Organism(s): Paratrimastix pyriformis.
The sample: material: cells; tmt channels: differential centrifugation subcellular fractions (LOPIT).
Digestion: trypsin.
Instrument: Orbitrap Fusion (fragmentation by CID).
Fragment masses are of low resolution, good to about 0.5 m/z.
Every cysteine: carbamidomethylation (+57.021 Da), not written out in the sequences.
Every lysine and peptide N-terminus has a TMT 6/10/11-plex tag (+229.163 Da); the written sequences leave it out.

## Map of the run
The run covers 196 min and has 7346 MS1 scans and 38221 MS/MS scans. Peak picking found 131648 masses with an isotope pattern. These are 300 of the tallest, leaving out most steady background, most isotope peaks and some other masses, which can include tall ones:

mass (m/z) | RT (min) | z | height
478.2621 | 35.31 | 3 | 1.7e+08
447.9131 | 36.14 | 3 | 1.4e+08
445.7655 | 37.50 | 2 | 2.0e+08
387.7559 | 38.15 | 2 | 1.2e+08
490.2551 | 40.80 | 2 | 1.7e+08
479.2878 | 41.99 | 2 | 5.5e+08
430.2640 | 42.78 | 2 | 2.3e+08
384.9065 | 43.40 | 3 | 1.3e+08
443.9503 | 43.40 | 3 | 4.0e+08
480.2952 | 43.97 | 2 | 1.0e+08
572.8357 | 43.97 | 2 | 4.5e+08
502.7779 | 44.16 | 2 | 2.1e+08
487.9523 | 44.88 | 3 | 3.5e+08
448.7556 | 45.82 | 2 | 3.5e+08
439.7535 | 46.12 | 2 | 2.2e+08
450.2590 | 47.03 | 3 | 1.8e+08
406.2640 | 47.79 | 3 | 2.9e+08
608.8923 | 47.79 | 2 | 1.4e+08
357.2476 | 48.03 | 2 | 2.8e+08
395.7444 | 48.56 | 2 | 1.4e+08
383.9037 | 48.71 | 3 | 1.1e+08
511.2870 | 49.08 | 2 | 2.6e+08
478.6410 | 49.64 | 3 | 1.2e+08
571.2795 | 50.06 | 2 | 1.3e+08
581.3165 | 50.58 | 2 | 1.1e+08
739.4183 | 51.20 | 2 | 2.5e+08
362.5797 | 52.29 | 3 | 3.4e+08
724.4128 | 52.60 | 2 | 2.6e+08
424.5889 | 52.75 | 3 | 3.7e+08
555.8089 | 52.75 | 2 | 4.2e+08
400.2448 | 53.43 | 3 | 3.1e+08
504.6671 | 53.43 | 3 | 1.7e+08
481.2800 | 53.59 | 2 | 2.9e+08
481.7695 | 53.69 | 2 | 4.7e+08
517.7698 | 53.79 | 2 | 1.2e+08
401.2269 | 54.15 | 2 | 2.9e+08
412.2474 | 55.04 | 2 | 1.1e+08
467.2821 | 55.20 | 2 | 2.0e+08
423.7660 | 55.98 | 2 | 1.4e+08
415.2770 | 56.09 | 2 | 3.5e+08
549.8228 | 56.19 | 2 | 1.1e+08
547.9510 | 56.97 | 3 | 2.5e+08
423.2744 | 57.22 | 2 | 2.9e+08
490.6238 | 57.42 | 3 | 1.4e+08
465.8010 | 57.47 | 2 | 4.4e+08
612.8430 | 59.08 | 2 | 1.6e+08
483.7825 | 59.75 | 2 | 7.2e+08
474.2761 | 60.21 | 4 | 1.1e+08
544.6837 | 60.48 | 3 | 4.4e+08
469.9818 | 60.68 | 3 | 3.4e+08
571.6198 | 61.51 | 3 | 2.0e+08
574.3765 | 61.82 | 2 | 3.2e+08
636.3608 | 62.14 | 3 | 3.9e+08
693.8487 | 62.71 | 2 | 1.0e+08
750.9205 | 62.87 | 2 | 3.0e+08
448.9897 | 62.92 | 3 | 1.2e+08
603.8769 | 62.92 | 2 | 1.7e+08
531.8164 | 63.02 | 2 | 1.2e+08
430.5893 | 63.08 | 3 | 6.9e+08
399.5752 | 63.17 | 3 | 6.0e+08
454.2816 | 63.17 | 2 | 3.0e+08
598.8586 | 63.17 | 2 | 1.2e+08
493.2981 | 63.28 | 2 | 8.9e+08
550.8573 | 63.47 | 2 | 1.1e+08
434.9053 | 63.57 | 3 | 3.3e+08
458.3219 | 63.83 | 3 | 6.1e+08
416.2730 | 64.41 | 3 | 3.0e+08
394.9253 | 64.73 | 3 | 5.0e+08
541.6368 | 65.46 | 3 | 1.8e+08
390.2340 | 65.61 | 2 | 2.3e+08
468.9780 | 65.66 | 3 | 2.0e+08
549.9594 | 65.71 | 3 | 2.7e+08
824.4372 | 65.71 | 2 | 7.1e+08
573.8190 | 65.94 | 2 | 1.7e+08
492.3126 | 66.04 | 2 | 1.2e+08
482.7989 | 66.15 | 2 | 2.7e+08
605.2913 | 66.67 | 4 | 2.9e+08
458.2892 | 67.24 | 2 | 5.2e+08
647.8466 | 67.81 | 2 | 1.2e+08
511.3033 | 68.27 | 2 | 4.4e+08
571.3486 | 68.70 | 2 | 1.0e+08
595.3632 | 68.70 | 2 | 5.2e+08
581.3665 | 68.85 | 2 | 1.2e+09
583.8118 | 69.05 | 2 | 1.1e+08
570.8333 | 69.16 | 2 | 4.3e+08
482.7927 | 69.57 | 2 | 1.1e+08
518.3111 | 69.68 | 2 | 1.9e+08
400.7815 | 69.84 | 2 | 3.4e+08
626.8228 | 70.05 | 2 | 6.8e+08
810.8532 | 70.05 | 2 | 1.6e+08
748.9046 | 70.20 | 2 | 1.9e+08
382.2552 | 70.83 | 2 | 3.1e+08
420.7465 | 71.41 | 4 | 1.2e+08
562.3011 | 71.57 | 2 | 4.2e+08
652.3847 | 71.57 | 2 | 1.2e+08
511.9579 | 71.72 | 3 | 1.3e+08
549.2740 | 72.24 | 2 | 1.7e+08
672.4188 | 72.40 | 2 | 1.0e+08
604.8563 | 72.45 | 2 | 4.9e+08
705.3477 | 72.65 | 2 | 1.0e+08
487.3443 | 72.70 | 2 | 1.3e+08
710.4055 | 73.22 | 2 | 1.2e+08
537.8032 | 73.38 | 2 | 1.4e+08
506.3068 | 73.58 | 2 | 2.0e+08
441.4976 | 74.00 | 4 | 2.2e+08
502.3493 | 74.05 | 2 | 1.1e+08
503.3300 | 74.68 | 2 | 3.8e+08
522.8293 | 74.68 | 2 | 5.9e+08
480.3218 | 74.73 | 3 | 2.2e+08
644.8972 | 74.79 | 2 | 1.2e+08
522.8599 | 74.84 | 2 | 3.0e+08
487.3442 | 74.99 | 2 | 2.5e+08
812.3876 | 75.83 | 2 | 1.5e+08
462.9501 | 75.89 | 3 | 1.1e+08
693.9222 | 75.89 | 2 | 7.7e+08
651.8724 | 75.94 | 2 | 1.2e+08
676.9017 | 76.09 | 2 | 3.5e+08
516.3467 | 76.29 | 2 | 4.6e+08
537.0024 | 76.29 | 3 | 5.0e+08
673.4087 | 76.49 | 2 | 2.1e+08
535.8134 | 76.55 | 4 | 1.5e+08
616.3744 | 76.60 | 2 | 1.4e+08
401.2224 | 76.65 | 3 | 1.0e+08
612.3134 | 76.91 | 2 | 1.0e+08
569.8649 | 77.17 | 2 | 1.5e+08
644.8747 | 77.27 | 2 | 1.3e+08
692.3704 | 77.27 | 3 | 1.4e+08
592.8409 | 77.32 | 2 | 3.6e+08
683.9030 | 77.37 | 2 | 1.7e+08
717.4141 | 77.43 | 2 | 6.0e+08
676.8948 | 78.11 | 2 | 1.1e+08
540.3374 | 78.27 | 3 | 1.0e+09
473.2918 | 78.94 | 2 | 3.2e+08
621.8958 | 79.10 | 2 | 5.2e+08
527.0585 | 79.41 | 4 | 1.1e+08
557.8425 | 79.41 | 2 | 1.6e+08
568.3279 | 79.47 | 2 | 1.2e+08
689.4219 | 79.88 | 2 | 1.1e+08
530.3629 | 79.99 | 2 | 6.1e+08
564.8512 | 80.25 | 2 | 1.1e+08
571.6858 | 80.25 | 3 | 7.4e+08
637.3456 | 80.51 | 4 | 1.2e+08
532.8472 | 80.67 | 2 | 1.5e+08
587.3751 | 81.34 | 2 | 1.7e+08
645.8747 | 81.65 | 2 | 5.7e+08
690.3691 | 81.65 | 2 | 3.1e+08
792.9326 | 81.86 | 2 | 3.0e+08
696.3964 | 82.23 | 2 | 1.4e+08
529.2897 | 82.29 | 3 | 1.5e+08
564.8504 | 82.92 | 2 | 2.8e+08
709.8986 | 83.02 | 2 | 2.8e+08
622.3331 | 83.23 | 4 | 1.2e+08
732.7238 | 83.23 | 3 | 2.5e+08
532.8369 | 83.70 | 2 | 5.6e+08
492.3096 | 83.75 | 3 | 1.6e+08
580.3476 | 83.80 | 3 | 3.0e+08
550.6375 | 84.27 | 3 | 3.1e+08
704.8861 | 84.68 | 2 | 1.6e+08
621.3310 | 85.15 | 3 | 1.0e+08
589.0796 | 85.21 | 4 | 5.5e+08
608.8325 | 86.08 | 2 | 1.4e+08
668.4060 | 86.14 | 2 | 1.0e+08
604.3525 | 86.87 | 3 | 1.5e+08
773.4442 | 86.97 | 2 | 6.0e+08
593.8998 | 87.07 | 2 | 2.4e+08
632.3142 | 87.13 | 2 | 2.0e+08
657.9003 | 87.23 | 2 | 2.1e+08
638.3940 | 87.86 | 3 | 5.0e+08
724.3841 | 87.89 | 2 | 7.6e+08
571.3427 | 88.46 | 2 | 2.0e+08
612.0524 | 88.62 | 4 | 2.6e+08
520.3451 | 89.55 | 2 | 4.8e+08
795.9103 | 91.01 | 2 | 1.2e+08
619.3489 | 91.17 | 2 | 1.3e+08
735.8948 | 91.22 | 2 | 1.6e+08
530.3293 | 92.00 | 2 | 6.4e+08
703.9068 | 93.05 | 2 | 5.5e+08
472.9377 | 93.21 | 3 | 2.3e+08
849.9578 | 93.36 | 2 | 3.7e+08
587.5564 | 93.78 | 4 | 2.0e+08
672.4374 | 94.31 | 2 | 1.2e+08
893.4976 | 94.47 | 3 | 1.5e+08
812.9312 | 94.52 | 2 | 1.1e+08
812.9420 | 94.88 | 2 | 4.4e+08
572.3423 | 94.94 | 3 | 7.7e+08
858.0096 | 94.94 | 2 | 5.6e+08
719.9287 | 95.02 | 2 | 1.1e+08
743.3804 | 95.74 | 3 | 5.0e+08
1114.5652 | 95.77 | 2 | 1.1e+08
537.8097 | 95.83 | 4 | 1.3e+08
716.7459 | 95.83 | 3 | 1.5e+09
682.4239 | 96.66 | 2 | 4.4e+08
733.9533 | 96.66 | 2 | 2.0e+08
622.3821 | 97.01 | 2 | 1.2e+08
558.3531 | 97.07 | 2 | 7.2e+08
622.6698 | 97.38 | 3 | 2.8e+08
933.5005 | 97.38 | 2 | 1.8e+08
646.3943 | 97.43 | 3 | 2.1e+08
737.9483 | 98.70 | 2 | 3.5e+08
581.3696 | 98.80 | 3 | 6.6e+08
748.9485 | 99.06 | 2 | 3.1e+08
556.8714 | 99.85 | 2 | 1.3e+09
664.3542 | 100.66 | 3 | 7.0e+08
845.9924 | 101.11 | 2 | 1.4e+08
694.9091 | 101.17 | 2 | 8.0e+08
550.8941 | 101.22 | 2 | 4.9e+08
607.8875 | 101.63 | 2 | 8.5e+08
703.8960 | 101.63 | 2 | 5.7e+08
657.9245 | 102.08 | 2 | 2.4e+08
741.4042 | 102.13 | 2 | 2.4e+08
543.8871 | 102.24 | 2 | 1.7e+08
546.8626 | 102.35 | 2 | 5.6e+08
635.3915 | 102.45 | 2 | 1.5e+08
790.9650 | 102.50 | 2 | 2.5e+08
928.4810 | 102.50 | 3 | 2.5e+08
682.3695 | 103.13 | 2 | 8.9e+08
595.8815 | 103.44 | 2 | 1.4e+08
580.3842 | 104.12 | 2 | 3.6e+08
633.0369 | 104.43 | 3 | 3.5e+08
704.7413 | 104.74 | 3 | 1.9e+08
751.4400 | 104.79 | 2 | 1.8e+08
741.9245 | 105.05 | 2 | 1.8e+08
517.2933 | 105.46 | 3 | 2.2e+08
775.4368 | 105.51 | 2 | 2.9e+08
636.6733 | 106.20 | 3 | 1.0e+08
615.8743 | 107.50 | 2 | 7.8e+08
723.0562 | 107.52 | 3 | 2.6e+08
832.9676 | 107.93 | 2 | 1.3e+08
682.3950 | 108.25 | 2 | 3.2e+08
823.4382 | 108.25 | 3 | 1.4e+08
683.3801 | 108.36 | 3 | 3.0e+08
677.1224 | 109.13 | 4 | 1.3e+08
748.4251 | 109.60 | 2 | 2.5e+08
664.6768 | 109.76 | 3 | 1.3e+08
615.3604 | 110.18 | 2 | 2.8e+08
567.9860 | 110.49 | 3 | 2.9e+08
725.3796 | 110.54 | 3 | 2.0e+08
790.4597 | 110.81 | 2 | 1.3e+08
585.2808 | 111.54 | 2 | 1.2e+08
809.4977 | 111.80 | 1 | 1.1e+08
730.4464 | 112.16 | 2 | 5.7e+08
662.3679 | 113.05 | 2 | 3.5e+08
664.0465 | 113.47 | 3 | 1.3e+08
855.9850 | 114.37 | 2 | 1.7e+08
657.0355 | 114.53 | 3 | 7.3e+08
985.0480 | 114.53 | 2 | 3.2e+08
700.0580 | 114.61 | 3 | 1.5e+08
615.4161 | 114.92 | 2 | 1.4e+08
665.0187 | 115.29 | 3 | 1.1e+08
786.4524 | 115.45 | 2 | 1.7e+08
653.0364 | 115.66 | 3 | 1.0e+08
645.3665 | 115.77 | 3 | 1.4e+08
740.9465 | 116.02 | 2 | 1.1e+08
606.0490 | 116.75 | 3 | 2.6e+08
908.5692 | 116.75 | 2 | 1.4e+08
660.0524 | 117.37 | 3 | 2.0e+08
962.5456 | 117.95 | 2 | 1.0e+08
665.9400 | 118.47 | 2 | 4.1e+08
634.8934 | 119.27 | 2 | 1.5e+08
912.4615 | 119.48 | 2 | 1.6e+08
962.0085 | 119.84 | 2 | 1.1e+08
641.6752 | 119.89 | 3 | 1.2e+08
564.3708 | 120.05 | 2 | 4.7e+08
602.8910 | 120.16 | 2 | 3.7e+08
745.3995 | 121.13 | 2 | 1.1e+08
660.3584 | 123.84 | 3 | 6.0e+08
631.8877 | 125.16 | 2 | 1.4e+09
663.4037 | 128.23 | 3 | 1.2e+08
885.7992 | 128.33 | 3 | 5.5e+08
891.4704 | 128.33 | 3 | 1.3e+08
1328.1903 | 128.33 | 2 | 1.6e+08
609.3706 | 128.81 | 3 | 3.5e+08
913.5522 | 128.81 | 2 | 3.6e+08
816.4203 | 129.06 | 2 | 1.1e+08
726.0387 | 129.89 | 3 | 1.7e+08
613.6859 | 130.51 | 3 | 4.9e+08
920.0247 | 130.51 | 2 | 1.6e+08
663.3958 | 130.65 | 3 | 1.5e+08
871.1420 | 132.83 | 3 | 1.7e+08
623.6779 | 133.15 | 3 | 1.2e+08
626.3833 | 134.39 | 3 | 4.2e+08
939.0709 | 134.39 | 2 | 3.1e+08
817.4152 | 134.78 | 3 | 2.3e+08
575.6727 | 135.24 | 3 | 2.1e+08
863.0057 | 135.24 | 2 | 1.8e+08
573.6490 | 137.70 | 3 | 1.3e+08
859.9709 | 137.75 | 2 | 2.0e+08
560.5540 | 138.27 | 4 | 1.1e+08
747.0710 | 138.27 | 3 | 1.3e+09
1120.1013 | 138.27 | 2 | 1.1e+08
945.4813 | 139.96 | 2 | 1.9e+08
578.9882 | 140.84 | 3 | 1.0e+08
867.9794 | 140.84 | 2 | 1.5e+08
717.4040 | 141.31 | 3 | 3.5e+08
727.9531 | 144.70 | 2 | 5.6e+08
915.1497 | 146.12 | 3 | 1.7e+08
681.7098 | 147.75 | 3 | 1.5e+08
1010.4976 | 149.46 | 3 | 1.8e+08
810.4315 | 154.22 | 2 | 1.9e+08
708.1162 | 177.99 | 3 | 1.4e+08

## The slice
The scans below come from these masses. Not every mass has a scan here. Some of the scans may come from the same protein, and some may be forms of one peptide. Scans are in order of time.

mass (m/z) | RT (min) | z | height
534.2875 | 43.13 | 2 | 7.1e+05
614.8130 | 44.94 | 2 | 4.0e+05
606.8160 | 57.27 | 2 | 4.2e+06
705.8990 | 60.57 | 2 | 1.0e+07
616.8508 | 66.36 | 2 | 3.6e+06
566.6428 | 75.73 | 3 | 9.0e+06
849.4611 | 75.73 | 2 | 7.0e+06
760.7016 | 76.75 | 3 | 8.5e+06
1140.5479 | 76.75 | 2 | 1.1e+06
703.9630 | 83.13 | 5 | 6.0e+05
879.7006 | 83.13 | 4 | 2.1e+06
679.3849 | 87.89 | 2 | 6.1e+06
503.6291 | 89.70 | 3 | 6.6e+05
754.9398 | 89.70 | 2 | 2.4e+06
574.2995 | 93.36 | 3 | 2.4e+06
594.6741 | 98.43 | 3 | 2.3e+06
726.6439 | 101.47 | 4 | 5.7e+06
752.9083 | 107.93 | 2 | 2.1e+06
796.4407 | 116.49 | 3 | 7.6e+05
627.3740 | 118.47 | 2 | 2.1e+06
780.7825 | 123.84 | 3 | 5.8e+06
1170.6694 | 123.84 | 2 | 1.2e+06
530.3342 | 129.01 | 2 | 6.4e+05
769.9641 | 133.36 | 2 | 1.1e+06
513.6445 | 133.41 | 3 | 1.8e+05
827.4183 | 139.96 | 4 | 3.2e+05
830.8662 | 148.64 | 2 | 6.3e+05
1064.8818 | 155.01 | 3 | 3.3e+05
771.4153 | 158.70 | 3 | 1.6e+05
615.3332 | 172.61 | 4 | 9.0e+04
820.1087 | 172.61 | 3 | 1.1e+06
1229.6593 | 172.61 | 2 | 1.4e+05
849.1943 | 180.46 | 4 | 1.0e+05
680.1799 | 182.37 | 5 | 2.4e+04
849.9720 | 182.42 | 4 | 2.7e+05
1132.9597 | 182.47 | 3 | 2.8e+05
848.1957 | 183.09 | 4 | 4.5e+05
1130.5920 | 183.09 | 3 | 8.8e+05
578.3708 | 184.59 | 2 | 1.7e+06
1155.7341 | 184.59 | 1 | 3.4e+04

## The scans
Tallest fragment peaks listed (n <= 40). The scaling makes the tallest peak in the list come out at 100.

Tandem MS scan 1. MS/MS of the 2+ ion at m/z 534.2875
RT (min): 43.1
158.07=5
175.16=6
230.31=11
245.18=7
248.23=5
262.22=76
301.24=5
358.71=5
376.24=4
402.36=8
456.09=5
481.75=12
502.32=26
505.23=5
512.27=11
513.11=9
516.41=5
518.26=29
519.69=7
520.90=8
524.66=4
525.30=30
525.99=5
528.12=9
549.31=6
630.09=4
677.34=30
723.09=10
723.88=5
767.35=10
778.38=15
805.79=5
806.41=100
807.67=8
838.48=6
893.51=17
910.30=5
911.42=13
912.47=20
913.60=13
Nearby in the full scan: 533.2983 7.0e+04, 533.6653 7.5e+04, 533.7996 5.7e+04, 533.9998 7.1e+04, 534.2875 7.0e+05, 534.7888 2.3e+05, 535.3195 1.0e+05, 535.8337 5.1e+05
Annotation:
175.16: y1
262.22: y2
767.35: y6
301.24: b1
402.36: b2
549.31: b3
677.34: b4
806.41: b5
893.51: b6
158.07: y1-NH3
245.18: y2-NH3
502.32: y4-NH3
525.30: parent-H2O^2
Sequence: ATFQESR 99%
Protein: Uncharacterized protein (PAPYR_3386, A0ABQ8UPI9)

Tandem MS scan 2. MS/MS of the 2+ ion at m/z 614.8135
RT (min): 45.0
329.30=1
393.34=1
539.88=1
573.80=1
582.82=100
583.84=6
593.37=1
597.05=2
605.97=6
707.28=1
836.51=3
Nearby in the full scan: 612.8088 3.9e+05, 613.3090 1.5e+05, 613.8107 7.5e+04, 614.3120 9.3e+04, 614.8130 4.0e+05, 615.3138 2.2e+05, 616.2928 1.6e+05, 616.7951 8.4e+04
Annotation:
605.97: parent-H2O^2
Sequence: YSQVEM[Oxidation]AR 90%
Protein: Uncharacterized protein (PAPYR_5575, A0ABQ8UHA3)

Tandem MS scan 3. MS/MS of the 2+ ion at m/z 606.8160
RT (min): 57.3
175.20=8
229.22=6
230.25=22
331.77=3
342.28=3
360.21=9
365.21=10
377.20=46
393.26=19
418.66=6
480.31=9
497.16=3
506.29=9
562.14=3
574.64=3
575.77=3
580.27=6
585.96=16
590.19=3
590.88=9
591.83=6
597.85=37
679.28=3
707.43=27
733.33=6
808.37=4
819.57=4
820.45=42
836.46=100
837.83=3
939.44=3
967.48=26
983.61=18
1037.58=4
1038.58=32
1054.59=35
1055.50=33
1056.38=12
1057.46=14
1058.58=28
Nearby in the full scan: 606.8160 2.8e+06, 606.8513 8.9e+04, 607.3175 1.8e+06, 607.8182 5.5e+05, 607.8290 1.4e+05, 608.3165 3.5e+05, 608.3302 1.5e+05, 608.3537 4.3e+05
Annotation:
175.20: y1
377.20: y3
506.29: y4
733.33: y6
820.45: y7
393.26: b1
480.31: b2
707.43: b4
836.46: b5
967.48: b6
1038.58: b7
229.22: y2-NH3
360.21: y3-NH3
819.57: b5-NH3
365.21: a1
580.27: a3
939.44: a6
597.85: parent-H2O^2
Sequence: YSQVEMAR 99%
Protein: Uncharacterized protein (PAPYR_5575, A0ABQ8UHA3)

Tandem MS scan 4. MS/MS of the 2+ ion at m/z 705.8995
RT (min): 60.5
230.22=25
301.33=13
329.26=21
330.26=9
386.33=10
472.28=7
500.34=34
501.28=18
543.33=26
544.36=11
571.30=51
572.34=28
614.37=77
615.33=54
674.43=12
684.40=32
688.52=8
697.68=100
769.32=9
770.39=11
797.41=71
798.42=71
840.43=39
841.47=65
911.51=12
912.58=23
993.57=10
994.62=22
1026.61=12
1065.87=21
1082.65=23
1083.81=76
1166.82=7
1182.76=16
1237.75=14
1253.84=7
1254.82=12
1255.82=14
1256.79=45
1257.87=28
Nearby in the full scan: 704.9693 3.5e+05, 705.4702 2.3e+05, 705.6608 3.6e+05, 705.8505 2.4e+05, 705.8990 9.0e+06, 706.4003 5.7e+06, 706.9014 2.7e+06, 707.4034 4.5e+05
Annotation:
614.37: y6
840.43: y8
911.51: y9
1082.65: y11
329.26: b1
386.33: b2
500.34: b3
571.30: b4
797.41: b6
993.57: b8
301.33: a1
472.28: a3
543.33: a4
Sequence: VGNAPEPVATAR 99%
Protein: SNW/SKI-interacting protein A (PAPYR_106, A0ABQ8UUV9)

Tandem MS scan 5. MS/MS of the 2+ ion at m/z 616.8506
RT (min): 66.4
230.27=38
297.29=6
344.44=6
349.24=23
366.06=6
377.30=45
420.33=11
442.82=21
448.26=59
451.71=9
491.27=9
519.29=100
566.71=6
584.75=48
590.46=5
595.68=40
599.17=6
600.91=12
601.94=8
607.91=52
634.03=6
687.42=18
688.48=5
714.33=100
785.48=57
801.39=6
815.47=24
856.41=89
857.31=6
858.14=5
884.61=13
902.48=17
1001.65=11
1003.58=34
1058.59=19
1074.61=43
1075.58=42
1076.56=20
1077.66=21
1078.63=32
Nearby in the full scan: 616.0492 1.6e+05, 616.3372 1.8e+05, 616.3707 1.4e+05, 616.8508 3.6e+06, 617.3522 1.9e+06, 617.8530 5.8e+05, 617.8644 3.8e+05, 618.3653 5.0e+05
Annotation:
714.33: y7
785.48: y8
856.41: y9
377.30: b1
448.26: b2
519.29: b3
687.42: b5
815.47: b6
902.48: b7
1001.65: b8
1058.59: b9
884.61: b7-H2O
349.24: a1
420.33: a2
491.27: a3
607.91: parent-H2O^2
688.48: b5 13C
857.31: y9 13C
Sequence: FAAPAQSVGR 99%
Protein: Uncharacterized protein (PAPYR_5575, A0ABQ8UHA3)

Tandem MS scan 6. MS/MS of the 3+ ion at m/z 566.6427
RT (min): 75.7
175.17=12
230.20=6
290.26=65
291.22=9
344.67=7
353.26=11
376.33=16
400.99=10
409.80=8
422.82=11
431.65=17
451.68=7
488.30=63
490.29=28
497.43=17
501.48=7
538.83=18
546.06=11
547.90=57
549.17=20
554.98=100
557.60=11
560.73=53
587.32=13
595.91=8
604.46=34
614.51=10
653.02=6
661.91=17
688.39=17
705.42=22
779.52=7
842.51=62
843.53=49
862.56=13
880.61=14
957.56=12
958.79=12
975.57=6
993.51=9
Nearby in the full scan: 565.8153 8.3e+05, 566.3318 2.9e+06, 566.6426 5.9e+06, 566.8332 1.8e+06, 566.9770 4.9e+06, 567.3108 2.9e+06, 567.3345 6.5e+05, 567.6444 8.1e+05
Annotation:
376.33: y1
490.29: y2
604.46: y3
705.42: y4
353.26: y4^2
409.80: y5^2
779.52: b5
880.61: b6
993.51: b7
497.43: b7^2
547.90: b8^2
661.91: b10^2
587.32: y3-NH3
688.39: y4-NH3
400.99: y5-H2O^2
862.56: b6-H2O
975.57: b7-H2O
488.30: b7-H2O^2
538.83: b8-H2O^2
595.91: b9-H2O^2
653.02: b10-H2O^2
560.73: parent-H2O^3
Sequence: TMDTTTLTNNK 99%
Protein: Proteasome subunit alpha type (PAPYR_10613, A0ABQ8UAK2)

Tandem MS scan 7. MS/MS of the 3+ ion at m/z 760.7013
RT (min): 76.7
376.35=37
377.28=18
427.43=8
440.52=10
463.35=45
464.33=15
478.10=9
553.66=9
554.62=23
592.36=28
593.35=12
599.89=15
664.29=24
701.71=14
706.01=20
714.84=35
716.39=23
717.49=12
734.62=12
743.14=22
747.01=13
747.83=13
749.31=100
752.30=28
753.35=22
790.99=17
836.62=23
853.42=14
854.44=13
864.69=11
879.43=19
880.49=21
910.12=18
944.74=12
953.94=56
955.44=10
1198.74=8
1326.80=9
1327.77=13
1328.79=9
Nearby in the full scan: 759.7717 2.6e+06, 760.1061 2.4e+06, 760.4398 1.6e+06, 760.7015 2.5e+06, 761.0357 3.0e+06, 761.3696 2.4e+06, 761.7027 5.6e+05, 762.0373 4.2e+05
Annotation:
376.35: y1
463.35: y2
592.36: y3
752.30: y4
853.42: y5
427.43: y5^2
701.71: y10^2
716.39: b6
879.43: b7
664.29: b11^2
714.84: b12^2
464.33: y2 13C
593.35: y3 13C
717.49: b6 13C
Sequence: TSAGGLYSCAETTCESK 99%
Protein: Uncharacterized protein (PAPYR_5575, A0ABQ8UHA3)

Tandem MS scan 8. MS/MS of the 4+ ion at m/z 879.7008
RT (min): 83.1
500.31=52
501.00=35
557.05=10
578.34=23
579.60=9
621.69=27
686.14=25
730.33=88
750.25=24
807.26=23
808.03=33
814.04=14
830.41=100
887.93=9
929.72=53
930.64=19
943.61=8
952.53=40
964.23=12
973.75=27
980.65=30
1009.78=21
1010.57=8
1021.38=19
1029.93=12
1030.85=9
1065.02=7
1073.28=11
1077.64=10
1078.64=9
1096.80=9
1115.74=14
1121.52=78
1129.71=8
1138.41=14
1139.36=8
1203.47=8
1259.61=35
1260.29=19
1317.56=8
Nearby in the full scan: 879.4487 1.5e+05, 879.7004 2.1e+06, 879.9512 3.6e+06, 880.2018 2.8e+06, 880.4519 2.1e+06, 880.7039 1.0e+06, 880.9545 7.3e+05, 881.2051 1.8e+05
Annotation:
578.34: y3
980.65: y7
1077.64: y8
730.33: y11^2
830.41: y13^2
887.93: y14^2
1009.78: y16^2
1138.41: y18^2
500.31: b5^2
557.05: b6^2
621.69: b7^2
686.14: b8^2
750.25: b9^2
929.72: b12^2
1029.93: b14^2
814.04: b17^3
964.23: b13-H2O^2
Sequence: AKPEDLEEQDEDSIPQRPSAEDMAK 99%
Protein: SNW/SKI-interacting protein A (PAPYR_106, A0ABQ8UUV9)

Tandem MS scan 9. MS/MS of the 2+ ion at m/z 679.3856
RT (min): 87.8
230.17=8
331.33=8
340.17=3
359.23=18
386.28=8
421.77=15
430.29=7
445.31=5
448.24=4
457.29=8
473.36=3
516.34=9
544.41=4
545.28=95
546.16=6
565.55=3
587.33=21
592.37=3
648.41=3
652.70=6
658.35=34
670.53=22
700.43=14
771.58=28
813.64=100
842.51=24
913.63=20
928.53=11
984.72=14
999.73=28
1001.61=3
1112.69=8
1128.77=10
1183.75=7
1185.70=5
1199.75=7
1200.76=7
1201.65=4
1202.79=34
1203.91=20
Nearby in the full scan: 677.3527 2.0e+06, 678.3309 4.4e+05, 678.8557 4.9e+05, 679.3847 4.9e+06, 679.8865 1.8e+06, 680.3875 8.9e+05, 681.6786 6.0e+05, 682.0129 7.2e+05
Annotation:
445.31: y4
516.34: y5
587.33: y6
700.43: y7
813.64: y8
928.53: y9
999.73: y10
359.23: b1
430.29: b2
545.28: b3
658.35: b4
771.58: b5
842.51: b6
913.63: b7
984.72: b8
1112.69: b9
1183.75: b10
331.33: a1
670.53: parent-H2O^2
546.16: b3 13C
Sequence: EADLLAAAQAR 99%
Protein: SNW/SKI-interacting protein A (PAPYR_106, A0ABQ8UUV9)

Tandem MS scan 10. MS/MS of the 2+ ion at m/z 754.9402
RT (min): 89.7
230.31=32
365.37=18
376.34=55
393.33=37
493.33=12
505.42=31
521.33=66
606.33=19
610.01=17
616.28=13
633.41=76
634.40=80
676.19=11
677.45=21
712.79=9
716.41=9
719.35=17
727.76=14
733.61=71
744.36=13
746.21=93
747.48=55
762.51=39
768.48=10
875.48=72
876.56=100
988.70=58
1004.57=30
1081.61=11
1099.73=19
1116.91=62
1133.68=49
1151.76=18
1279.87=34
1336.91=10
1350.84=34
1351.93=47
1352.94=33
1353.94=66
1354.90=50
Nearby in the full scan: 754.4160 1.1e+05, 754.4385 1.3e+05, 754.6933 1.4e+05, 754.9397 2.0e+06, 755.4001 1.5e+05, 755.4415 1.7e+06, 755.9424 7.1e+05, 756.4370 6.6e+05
Annotation:
376.34: y1
505.42: y2
633.41: y3
762.51: y4
875.48: y5
988.70: y6
393.33: b1
521.33: b2
634.40: b3
747.48: b4
876.56: b5
1004.57: b6
1133.68: b7
1099.73: y7-NH3
365.37: a1
493.33: a2
606.33: a3
616.28: b3-H2O or y3-NH3
746.21: parent-H2O^2
Sequence: YQLLEQEK 99%
Protein: UvrD-like helicase ATP-binding domain-containing protein (PAPYR_7829, A0ABQ8UC03)

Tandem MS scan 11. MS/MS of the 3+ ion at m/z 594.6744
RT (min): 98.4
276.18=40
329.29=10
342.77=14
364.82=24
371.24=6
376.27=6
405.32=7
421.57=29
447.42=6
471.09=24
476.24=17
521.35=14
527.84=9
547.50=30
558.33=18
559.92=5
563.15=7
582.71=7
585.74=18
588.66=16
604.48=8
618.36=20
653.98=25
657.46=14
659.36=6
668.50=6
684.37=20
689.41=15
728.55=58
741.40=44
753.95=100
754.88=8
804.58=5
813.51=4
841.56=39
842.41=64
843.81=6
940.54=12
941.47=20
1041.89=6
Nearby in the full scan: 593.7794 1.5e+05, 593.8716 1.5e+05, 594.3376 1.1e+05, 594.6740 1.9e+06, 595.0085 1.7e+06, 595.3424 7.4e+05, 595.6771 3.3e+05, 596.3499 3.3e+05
Annotation:
276.18: y2
405.32: y3
476.24: y4
547.50: y5
684.37: y6
342.77: y6^2
741.40: y7
371.24: y7^2
842.41: y8
941.47: y9
527.84: y10^2
558.33: b3
657.46: b4
329.29: b4^2
728.55: b5
364.82: b5^2
841.56: b6
940.54: b7
521.35: b8^2
618.36: b10^2
653.98: b11^2
689.41: b12^2
753.95: b13^2
804.58: b14^2
813.51: a6
421.57: y8^2 or b6^2
471.09: b7^2 or y9^2
588.66: parent-H2O^3
Sequence: TNIVALVTGHAAETR 99%
Protein: Uncharacterized protein (PAPYR_5575, A0ABQ8UHA3)

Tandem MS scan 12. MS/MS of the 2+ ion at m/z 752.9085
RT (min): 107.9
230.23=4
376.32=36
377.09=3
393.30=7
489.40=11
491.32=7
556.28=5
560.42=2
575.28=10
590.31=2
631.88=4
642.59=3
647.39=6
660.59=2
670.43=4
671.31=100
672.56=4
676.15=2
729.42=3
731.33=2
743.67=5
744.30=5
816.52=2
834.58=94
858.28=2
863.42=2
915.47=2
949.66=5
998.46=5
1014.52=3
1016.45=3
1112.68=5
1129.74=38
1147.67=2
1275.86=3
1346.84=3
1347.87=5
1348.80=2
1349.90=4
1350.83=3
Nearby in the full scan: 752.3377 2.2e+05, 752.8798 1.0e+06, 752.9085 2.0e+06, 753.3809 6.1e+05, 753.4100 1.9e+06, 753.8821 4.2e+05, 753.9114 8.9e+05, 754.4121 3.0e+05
Annotation:
376.32: y1
491.32: y2
590.31: y3
834.58: y5
949.66: y6
1112.68: y7
393.30: b1
556.28: b2
671.31: b3
915.47: b5
1014.52: b6
1129.74: b7
816.52: y5-H2O
Sequence: YYDPFVDK 99%
Protein: Tetratricopeptide repeat protein 30A (PAPYR_3012, A0ABQ8UNL4)

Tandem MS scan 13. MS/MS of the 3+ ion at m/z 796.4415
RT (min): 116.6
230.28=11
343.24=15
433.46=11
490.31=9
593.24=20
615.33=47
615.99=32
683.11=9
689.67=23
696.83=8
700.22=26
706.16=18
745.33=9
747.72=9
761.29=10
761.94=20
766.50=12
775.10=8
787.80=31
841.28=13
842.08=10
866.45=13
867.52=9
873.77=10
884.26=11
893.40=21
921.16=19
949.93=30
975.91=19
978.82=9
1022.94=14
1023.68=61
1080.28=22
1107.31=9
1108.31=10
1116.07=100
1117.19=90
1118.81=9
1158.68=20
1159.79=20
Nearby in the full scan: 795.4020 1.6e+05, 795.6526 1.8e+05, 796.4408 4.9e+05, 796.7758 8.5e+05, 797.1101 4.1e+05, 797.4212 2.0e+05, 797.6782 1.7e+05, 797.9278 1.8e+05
Annotation: none made
Sequence: unidentified

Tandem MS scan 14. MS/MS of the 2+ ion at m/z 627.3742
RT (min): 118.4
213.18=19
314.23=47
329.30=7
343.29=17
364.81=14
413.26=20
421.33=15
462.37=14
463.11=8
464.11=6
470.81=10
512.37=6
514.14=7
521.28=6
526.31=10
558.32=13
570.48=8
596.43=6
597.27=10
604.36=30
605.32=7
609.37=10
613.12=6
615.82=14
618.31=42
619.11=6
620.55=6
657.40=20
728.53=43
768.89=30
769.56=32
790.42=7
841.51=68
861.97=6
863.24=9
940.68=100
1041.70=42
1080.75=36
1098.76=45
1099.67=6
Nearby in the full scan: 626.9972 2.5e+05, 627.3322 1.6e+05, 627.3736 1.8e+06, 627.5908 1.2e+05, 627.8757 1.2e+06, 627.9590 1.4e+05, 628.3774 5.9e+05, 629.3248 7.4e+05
Against scan 11, this peptide measures about 528.27 Da lighter. Recurring here: that scan's b3, b4, b5, b6 and b7. Moved by the same mass: scan 11's y7 to 213.18 (y2 here), y8 to 314.23 (y3 here), y9 to 413.26 (y4 here).
Annotation:
213.18: y2
314.23: y3
413.26: y4
526.31: y5
597.27: y6
462.37: y9^2
558.32: b3
657.40: b4
728.53: b5
841.51: b6
940.68: b7
1041.70: b8
1098.76: b9
1080.75: b9-H2O
618.31: parent-H2O^2
1099.67: b9 13C
Sequence: TNIVALVTGH 99%
Protein: Uncharacterized protein (PAPYR_5575, A0ABQ8UHA3)

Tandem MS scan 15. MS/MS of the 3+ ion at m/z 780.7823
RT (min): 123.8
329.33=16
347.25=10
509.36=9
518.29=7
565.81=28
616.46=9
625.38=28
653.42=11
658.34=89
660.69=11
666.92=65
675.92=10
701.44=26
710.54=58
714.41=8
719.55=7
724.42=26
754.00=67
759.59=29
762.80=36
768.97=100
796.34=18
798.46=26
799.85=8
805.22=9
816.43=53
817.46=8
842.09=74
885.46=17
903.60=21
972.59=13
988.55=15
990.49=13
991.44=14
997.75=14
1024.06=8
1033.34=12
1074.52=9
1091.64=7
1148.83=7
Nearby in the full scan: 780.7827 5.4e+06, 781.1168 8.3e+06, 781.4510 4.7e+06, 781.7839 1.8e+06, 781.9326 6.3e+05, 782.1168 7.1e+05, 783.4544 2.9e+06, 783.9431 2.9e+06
Annotation:
347.25: y3
658.34: y6
816.43: y8
903.60: y9
990.49: y10
1091.64: y11
329.33: b1
653.42: b5
724.42: b6
518.29: b9^2
1148.83: b10
675.92: b12^2
719.55: b13^2
762.80: b14^2
842.09: b16^2
1033.34: b20^2
798.46: y8-H2O
799.85: y16-H2O^2
616.46: b11-H2O^2
666.92: b12-H2O^2
710.54: b13-H2O^2
754.00: b14-H2O^2
988.55: b19-H2O^2
1024.06: b20-H2O^2
625.38: b11^2 or a5
997.75: b19^2 or y21-H2O^2
1074.52: y11-NH3 or b21-H2O^2
817.46: y8 13C
Sequence: VPAGVAPLTLTTSSGTPTLATR 99%
Protein: Uncharacterized protein (PAPYR_5575, A0ABQ8UHA3)

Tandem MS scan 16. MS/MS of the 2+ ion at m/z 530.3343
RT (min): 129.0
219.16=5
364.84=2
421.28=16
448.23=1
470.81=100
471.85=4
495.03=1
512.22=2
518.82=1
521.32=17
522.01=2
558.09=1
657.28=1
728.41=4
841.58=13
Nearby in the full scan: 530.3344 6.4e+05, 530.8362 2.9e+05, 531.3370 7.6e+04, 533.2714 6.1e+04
Relative to scan 14, this peptide measures about 194.08 Da lighter. Shared peaks include that scan's b5 and b6. Shifted by that mass: scan 14's y4 to 219.16 (y2 here).
Annotation:
219.16: y2
728.41: b5
841.58: b6
521.32: parent-H2O^2
Sequence: TNIVALVT 99%
Protein: Uncharacterized protein (PAPYR_5575, A0ABQ8UHA3)

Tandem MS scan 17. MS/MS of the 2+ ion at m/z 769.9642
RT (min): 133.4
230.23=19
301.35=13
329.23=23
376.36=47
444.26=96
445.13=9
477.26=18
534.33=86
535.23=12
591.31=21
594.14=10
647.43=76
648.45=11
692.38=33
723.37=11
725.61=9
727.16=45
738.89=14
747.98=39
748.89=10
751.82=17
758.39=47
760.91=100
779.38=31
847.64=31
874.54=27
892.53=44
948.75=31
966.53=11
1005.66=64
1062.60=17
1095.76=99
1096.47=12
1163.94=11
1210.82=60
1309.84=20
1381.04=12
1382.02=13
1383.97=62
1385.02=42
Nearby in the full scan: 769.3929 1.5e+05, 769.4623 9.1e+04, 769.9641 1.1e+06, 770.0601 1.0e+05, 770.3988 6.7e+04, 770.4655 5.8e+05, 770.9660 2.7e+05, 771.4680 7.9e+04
Annotation:
376.36: y1
477.26: y2
534.33: y3
647.43: y4
847.64: y6
948.75: y7
1095.76: y8
1210.82: y9
329.23: b1
444.26: b2
591.31: b3
692.38: b4
779.38: b5
892.53: b6
1005.66: b7
1062.60: b8
874.54: b6-H2O
301.35: a1
760.91: parent-H2O^2
445.13: b2 13C
535.23: y3 13C
648.45: y4 13C
Sequence: VDFTSILGTK 99%
Protein: SNW/SKI-interacting protein A (PAPYR_106, A0ABQ8UUV9)

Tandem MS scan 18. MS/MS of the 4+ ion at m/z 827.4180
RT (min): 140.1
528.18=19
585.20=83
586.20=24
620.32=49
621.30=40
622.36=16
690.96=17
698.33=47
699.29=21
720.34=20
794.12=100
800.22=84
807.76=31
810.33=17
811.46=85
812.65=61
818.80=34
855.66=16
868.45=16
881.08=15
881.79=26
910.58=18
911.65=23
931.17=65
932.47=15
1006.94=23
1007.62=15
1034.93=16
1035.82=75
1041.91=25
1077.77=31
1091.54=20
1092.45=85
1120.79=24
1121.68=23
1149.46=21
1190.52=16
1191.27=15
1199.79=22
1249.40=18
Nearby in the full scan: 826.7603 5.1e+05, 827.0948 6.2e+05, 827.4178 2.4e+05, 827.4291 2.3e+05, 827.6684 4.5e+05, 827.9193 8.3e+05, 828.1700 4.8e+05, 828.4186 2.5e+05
Annotation:
528.18: y4
585.20: y5
698.33: y6
811.46: y7
910.58: y8
911.65: y16^2
1041.91: y18^2
1120.79: y20^2
1249.40: y23^2
1007.62: y28^3
810.33: b6
800.22: b14^2
868.45: b15^2
1006.94: b17^2
1034.93: b18^2
1091.54: b19^2
586.20: y5 13C
699.29: y6 13C
Sequence: GMGAYTGSISAEMLHEFGINTVILGHSER 99%
Protein: Triosephosphate isomerase (TPI, A0SNX0)

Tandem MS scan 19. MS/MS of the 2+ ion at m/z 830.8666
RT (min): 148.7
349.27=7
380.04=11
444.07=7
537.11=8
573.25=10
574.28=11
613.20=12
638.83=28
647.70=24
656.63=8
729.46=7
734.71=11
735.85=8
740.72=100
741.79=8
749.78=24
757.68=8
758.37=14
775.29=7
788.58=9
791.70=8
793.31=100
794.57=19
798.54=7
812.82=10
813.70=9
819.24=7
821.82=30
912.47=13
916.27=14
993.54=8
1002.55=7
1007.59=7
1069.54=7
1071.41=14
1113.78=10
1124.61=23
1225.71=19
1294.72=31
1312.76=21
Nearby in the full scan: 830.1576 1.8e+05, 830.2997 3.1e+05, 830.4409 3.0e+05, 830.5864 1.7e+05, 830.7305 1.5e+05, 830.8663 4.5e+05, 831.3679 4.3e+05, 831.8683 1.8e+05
Annotation: none made
Sequence: no peptide assigned

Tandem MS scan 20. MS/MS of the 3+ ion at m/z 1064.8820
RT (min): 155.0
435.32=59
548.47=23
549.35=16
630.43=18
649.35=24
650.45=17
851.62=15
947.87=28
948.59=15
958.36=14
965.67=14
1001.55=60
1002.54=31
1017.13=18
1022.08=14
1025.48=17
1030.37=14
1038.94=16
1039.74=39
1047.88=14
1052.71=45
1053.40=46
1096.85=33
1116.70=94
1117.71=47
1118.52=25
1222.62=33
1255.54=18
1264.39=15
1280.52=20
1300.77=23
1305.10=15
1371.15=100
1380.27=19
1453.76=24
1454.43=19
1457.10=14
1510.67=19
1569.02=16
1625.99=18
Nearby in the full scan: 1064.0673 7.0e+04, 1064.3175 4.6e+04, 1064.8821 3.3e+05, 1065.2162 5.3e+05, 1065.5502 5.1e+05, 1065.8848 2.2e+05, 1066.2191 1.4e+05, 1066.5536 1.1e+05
Annotation:
435.32: y3
548.47: y4
649.35: y5
851.62: y7
965.67: y8
1052.71: y9
1280.52: y11
1625.99: y14
1038.94: y19^2
1096.85: y20^2
630.43: b4
1001.55: b7
1116.70: b8
1300.77: b10
1030.37: y19-H2O^2
1002.54: b7 13C
1117.71: b8 13C
Sequence: SVTINWADPSPAVSEEEVSNTTTLFLR 90%
Protein: Heterogeneous nuclear ribonucleoprotein Q (PAPYR_5924, A0ABQ8UK91)

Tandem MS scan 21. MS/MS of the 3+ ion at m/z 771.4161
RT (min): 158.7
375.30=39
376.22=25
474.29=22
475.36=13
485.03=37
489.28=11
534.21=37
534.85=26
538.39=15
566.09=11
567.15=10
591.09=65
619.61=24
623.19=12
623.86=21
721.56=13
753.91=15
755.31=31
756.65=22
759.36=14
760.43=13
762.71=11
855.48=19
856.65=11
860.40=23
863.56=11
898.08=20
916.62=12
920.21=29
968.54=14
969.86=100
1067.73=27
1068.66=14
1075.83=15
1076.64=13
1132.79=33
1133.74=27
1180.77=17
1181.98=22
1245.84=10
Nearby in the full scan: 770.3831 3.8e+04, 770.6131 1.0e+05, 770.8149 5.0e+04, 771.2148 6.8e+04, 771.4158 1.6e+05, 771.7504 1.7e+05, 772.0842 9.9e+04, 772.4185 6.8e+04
Annotation:
375.30: y3
474.29: y4
755.31: y7
1075.83: y9
1132.79: y10
1245.84: y11
855.48: b7
968.54: b8
485.03: b8^2
1067.73: b9
1180.77: b10
591.09: b10^2
619.61: b11^2
863.56: b15^2
920.21: b16^2
969.86: b17^2
538.39: b4-H2O or y9^2
856.65: b7 13C
1068.66: b9 13C
1076.64: y9 13C
1133.74: y10 13C
Sequence: GGPDLADLVIGCCPALVSLR 90%
Protein: Uncharacterized protein (PAPYR_1693, A0ABQ8UW60)

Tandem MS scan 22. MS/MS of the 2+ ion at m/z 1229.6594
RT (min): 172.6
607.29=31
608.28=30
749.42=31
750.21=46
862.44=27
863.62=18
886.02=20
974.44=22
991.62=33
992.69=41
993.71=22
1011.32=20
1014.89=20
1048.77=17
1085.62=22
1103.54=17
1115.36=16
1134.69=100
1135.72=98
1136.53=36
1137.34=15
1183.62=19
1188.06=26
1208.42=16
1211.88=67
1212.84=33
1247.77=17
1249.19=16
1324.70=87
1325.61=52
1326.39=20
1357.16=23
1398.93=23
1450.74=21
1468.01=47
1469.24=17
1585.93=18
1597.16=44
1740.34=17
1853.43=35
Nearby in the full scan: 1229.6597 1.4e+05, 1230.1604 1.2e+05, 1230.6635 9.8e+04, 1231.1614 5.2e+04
Annotation:
1134.69: y8
1247.77: y9
1468.01: y11
1597.16: y12
607.29: b3
749.42: b5
862.44: b6
991.62: b7
1324.70: b10
1450.74: y11-NH3
1183.62: a9
1048.77: b8 or y17-H2O^2
863.62: b6 13C
1325.61: b10 13C
Sequence: DFDAALEGYIPIFMAQAK 90%
Protein: Tetratricopeptide repeat protein 30A (PAPYR_3012, A0ABQ8UNL4)

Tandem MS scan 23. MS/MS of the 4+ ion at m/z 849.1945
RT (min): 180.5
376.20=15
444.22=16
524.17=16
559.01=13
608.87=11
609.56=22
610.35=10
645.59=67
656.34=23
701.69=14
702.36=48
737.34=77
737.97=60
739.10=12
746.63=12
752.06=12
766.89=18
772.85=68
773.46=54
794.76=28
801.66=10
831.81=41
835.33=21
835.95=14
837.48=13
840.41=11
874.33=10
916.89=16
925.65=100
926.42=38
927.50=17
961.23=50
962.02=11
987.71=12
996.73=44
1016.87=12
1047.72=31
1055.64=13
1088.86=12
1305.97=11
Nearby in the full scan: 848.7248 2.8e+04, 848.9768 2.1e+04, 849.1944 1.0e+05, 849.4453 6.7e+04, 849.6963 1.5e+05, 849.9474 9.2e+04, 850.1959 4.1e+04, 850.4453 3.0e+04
Annotation:
837.48: y8
1047.72: y10
794.76: y16^2
925.65: y18^2
961.23: y19^2
996.73: y20^2
1088.86: y22^2
444.22: b2
1055.64: b8
645.59: b10^2
1305.97: b24-H2O^2
Sequence: TLPSGELQYALAAFDPSGADIPLAGW[Trp->Kynurenin]TAATR 35%
Protein: Uncharacterized protein (PAPYR_5575, A0ABQ8UHA3), if the peptide is right

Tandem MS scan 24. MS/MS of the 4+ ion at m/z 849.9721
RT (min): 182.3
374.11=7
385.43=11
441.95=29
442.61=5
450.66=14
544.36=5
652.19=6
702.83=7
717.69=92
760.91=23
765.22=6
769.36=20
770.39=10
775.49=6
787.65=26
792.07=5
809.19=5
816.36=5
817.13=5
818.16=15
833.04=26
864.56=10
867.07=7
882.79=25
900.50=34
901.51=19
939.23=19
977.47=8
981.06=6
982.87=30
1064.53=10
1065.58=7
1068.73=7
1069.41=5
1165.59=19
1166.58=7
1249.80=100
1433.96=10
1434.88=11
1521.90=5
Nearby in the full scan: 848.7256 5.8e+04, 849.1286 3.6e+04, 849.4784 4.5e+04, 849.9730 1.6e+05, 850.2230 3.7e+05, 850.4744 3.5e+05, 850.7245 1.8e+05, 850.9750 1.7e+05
Annotation:
374.11: y3
816.36: y7
1433.96: y12
717.69: y12^2
760.91: y13^2
867.07: y15^2
981.06: y17^2
544.36: b3
787.65: b6
900.50: b7
450.66: b7^2
1068.73: b9
1165.59: b10
833.04: b15^2
882.79: b16^2
939.23: b17^2
982.87: b18^2
769.36: b6-H2O
770.39: b6-H2O 13C
901.51: b7 13C
1166.58: b10 13C
1434.88: y12 13C
Sequence: SLNAATLPAPEAADIVISPPYLFLETVQAR 90%
Protein: Triosephosphate isomerase (TPI, A0SNX0)

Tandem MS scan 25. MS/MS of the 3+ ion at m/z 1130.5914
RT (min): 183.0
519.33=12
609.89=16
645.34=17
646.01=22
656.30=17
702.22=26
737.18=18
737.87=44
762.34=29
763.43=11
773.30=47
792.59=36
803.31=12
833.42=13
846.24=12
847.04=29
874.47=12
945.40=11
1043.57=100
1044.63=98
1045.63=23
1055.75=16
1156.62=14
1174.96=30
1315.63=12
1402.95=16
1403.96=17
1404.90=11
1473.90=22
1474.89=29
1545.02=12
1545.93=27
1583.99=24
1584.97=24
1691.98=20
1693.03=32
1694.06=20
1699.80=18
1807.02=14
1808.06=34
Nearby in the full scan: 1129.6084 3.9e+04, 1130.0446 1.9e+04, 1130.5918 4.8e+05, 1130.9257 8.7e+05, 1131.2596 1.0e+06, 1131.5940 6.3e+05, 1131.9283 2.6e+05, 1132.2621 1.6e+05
Annotation:
519.33: y5
762.34: y7
833.42: y8
1043.57: y10
1156.62: y11
1583.99: y16
792.59: y16^2
1055.75: b8
609.89: b9^2
1402.95: b11
1545.02: b13
1691.98: b14
1807.02: b15
1473.90: b12 or y29^2
763.43: y7 13C
1403.96: b11 13C
1584.97: y16 13C
Sequence: TLPSGELQYALAAFDPSGADIPLAGWTAATR 90%
Protein: Uncharacterized protein (PAPYR_5575, A0ABQ8UHA3)

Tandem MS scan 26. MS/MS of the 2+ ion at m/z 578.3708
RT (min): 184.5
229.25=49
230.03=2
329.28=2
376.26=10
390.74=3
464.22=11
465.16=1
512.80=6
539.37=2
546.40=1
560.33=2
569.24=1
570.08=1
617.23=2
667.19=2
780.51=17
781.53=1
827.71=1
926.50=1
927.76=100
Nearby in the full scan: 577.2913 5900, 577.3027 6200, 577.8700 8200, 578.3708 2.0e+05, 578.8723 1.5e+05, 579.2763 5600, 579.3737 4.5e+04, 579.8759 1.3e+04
Annotation:
229.25: y2
376.26: y3
539.37: b3
780.51: b6
927.76: b7
781.53: b6 13C
Sequence: VPLAGLFPL 99%
Protein: Uncharacterized protein (PAPYR_5575, A0ABQ8UHA3)

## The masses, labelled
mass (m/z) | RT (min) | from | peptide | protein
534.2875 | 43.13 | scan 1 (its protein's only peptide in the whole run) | ATFQESR | Uncharacterized protein (A0ABQ8UPI9) (rests on one peptide)
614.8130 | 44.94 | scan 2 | YSQVEM[Oxidation]AR | Uncharacterized protein (A0ABQ8UHA3)
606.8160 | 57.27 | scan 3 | YSQVEMAR | Uncharacterized protein (A0ABQ8UHA3)
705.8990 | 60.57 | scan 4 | VGNAPEPVATAR | SNW/SKI-interacting protein A (A0ABQ8UUV9)
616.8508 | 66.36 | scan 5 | FAAPAQSVGR | Uncharacterized protein (A0ABQ8UHA3)
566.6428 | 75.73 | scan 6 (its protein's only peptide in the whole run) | TMDTTTLTNNK | Proteasome subunit alpha type (A0ABQ8UAK2) (rests on one peptide)
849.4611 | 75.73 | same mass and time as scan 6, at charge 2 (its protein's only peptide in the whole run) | TMDTTTLTNNK | Proteasome subunit alpha type (A0ABQ8UAK2) (rests on one peptide)
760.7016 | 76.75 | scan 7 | TSAGGLYSCAETTCESK | Uncharacterized protein (A0ABQ8UHA3)
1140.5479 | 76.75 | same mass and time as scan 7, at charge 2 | TSAGGLYSCAETTCESK | Uncharacterized protein (A0ABQ8UHA3)
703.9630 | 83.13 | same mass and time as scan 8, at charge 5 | AKPEDLEEQDEDSIPQRPSAEDMAK | SNW/SKI-interacting protein A (A0ABQ8UUV9)
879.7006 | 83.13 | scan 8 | AKPEDLEEQDEDSIPQRPSAEDMAK | SNW/SKI-interacting protein A (A0ABQ8UUV9)
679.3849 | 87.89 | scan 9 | EADLLAAAQAR | SNW/SKI-interacting protein A (A0ABQ8UUV9)
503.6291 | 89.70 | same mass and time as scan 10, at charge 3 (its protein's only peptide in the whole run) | YQLLEQEK | UvrD-like helicase ATP-binding domain-containing protein (A0ABQ8UC03) (rests on one peptide)
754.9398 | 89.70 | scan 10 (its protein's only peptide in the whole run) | YQLLEQEK | UvrD-like helicase ATP-binding domain-containing protein (A0ABQ8UC03) (rests on one peptide)
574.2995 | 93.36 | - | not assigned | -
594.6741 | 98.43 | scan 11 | TNIVALVTGHAAETR | Uncharacterized protein (A0ABQ8UHA3)
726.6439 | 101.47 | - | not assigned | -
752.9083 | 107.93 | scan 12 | YYDPFVDK | Tetratricopeptide repeat protein 30A (A0ABQ8UNL4)
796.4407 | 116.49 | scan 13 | not assigned | -
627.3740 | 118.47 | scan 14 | TNIVALVTGH | Uncharacterized protein (A0ABQ8UHA3)
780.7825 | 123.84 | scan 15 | VPAGVAPLTLTTSSGTPTLATR | Uncharacterized protein (A0ABQ8UHA3)
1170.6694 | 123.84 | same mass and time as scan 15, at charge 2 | VPAGVAPLTLTTSSGTPTLATR | Uncharacterized protein (A0ABQ8UHA3)
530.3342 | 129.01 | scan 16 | TNIVALVT | Uncharacterized protein (A0ABQ8UHA3)
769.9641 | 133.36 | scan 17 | VDFTSILGTK | SNW/SKI-interacting protein A (A0ABQ8UUV9)
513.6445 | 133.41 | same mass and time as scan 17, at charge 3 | VDFTSILGTK | SNW/SKI-interacting protein A (A0ABQ8UUV9)
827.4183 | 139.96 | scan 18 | GMGAYTGSISAEMLHEFGINTVILGHSER | TPI
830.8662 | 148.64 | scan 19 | not assigned | -
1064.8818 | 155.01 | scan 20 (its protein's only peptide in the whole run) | SVTINWADPSPAVSEEEVSNTTTLFLR | Heterogeneous nuclear ribonucleoprotein Q (A0ABQ8UK91) (rests on one peptide)
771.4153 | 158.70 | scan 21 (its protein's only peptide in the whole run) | GGPDLADLVIGCCPALVSLR | Uncharacterized protein (A0ABQ8UW60) (rests on one peptide)
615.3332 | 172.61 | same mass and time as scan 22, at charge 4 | DFDAALEGYIPIFMAQAK | Tetratricopeptide repeat protein 30A (A0ABQ8UNL4)
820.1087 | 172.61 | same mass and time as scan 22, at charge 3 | DFDAALEGYIPIFMAQAK | Tetratricopeptide repeat protein 30A (A0ABQ8UNL4)
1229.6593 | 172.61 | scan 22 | DFDAALEGYIPIFMAQAK | Tetratricopeptide repeat protein 30A (A0ABQ8UNL4)
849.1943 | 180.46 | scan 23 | TLPSGELQYALAAFDPSGADIPLAGW[Trp->Kynurenin]TAATR (only a guess) | Uncharacterized protein (A0ABQ8UHA3), if the peptide is right
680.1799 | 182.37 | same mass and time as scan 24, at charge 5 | SLNAATLPAPEAADIVISPPYLFLETVQAR | TPI
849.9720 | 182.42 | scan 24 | SLNAATLPAPEAADIVISPPYLFLETVQAR | TPI
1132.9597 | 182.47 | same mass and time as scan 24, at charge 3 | SLNAATLPAPEAADIVISPPYLFLETVQAR | TPI
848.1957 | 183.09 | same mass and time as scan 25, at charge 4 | TLPSGELQYALAAFDPSGADIPLAGWTAATR | Uncharacterized protein (A0ABQ8UHA3)
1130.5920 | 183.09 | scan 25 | TLPSGELQYALAAFDPSGADIPLAGWTAATR | Uncharacterized protein (A0ABQ8UHA3)
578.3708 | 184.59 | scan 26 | VPLAGLFPL | Uncharacterized protein (A0ABQ8UHA3)
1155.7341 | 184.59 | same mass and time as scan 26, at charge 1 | VPLAGLFPL | Uncharacterized protein (A0ABQ8UHA3)

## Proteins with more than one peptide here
- Scans 2, 3, 5, 7, 11, 14, 15, 16, 25 and 26: 9 peptides of Uncharacterized protein (PAPYR_5575, A0ABQ8UHA3). These scans cover residues 227-243, 357-366, 403-424, 431-439, 461-475, 503-510 and 644-674 of its 936 residues. Scan 23 may belong here too.
- Scans 4, 8, 9 and 17: 4 peptides of SNW/SKI-interacting protein A (PAPYR_106, A0ABQ8UUV9). These scans cover residues 48-57, 64-88, 265-275 and 280-291 of its 473 residues.
- Scans 12 and 22: 2 peptides of Tetratricopeptide repeat protein 30A (PAPYR_3012, A0ABQ8UNL4). These scans cover residues 358-375 and 423-430 of its 623 residues.
- Scans 18 and 24: 2 peptides of Triosephosphate isomerase (TPI, A0SNX0). These scans cover residues 28-57 and 73-101 of its 256 residues.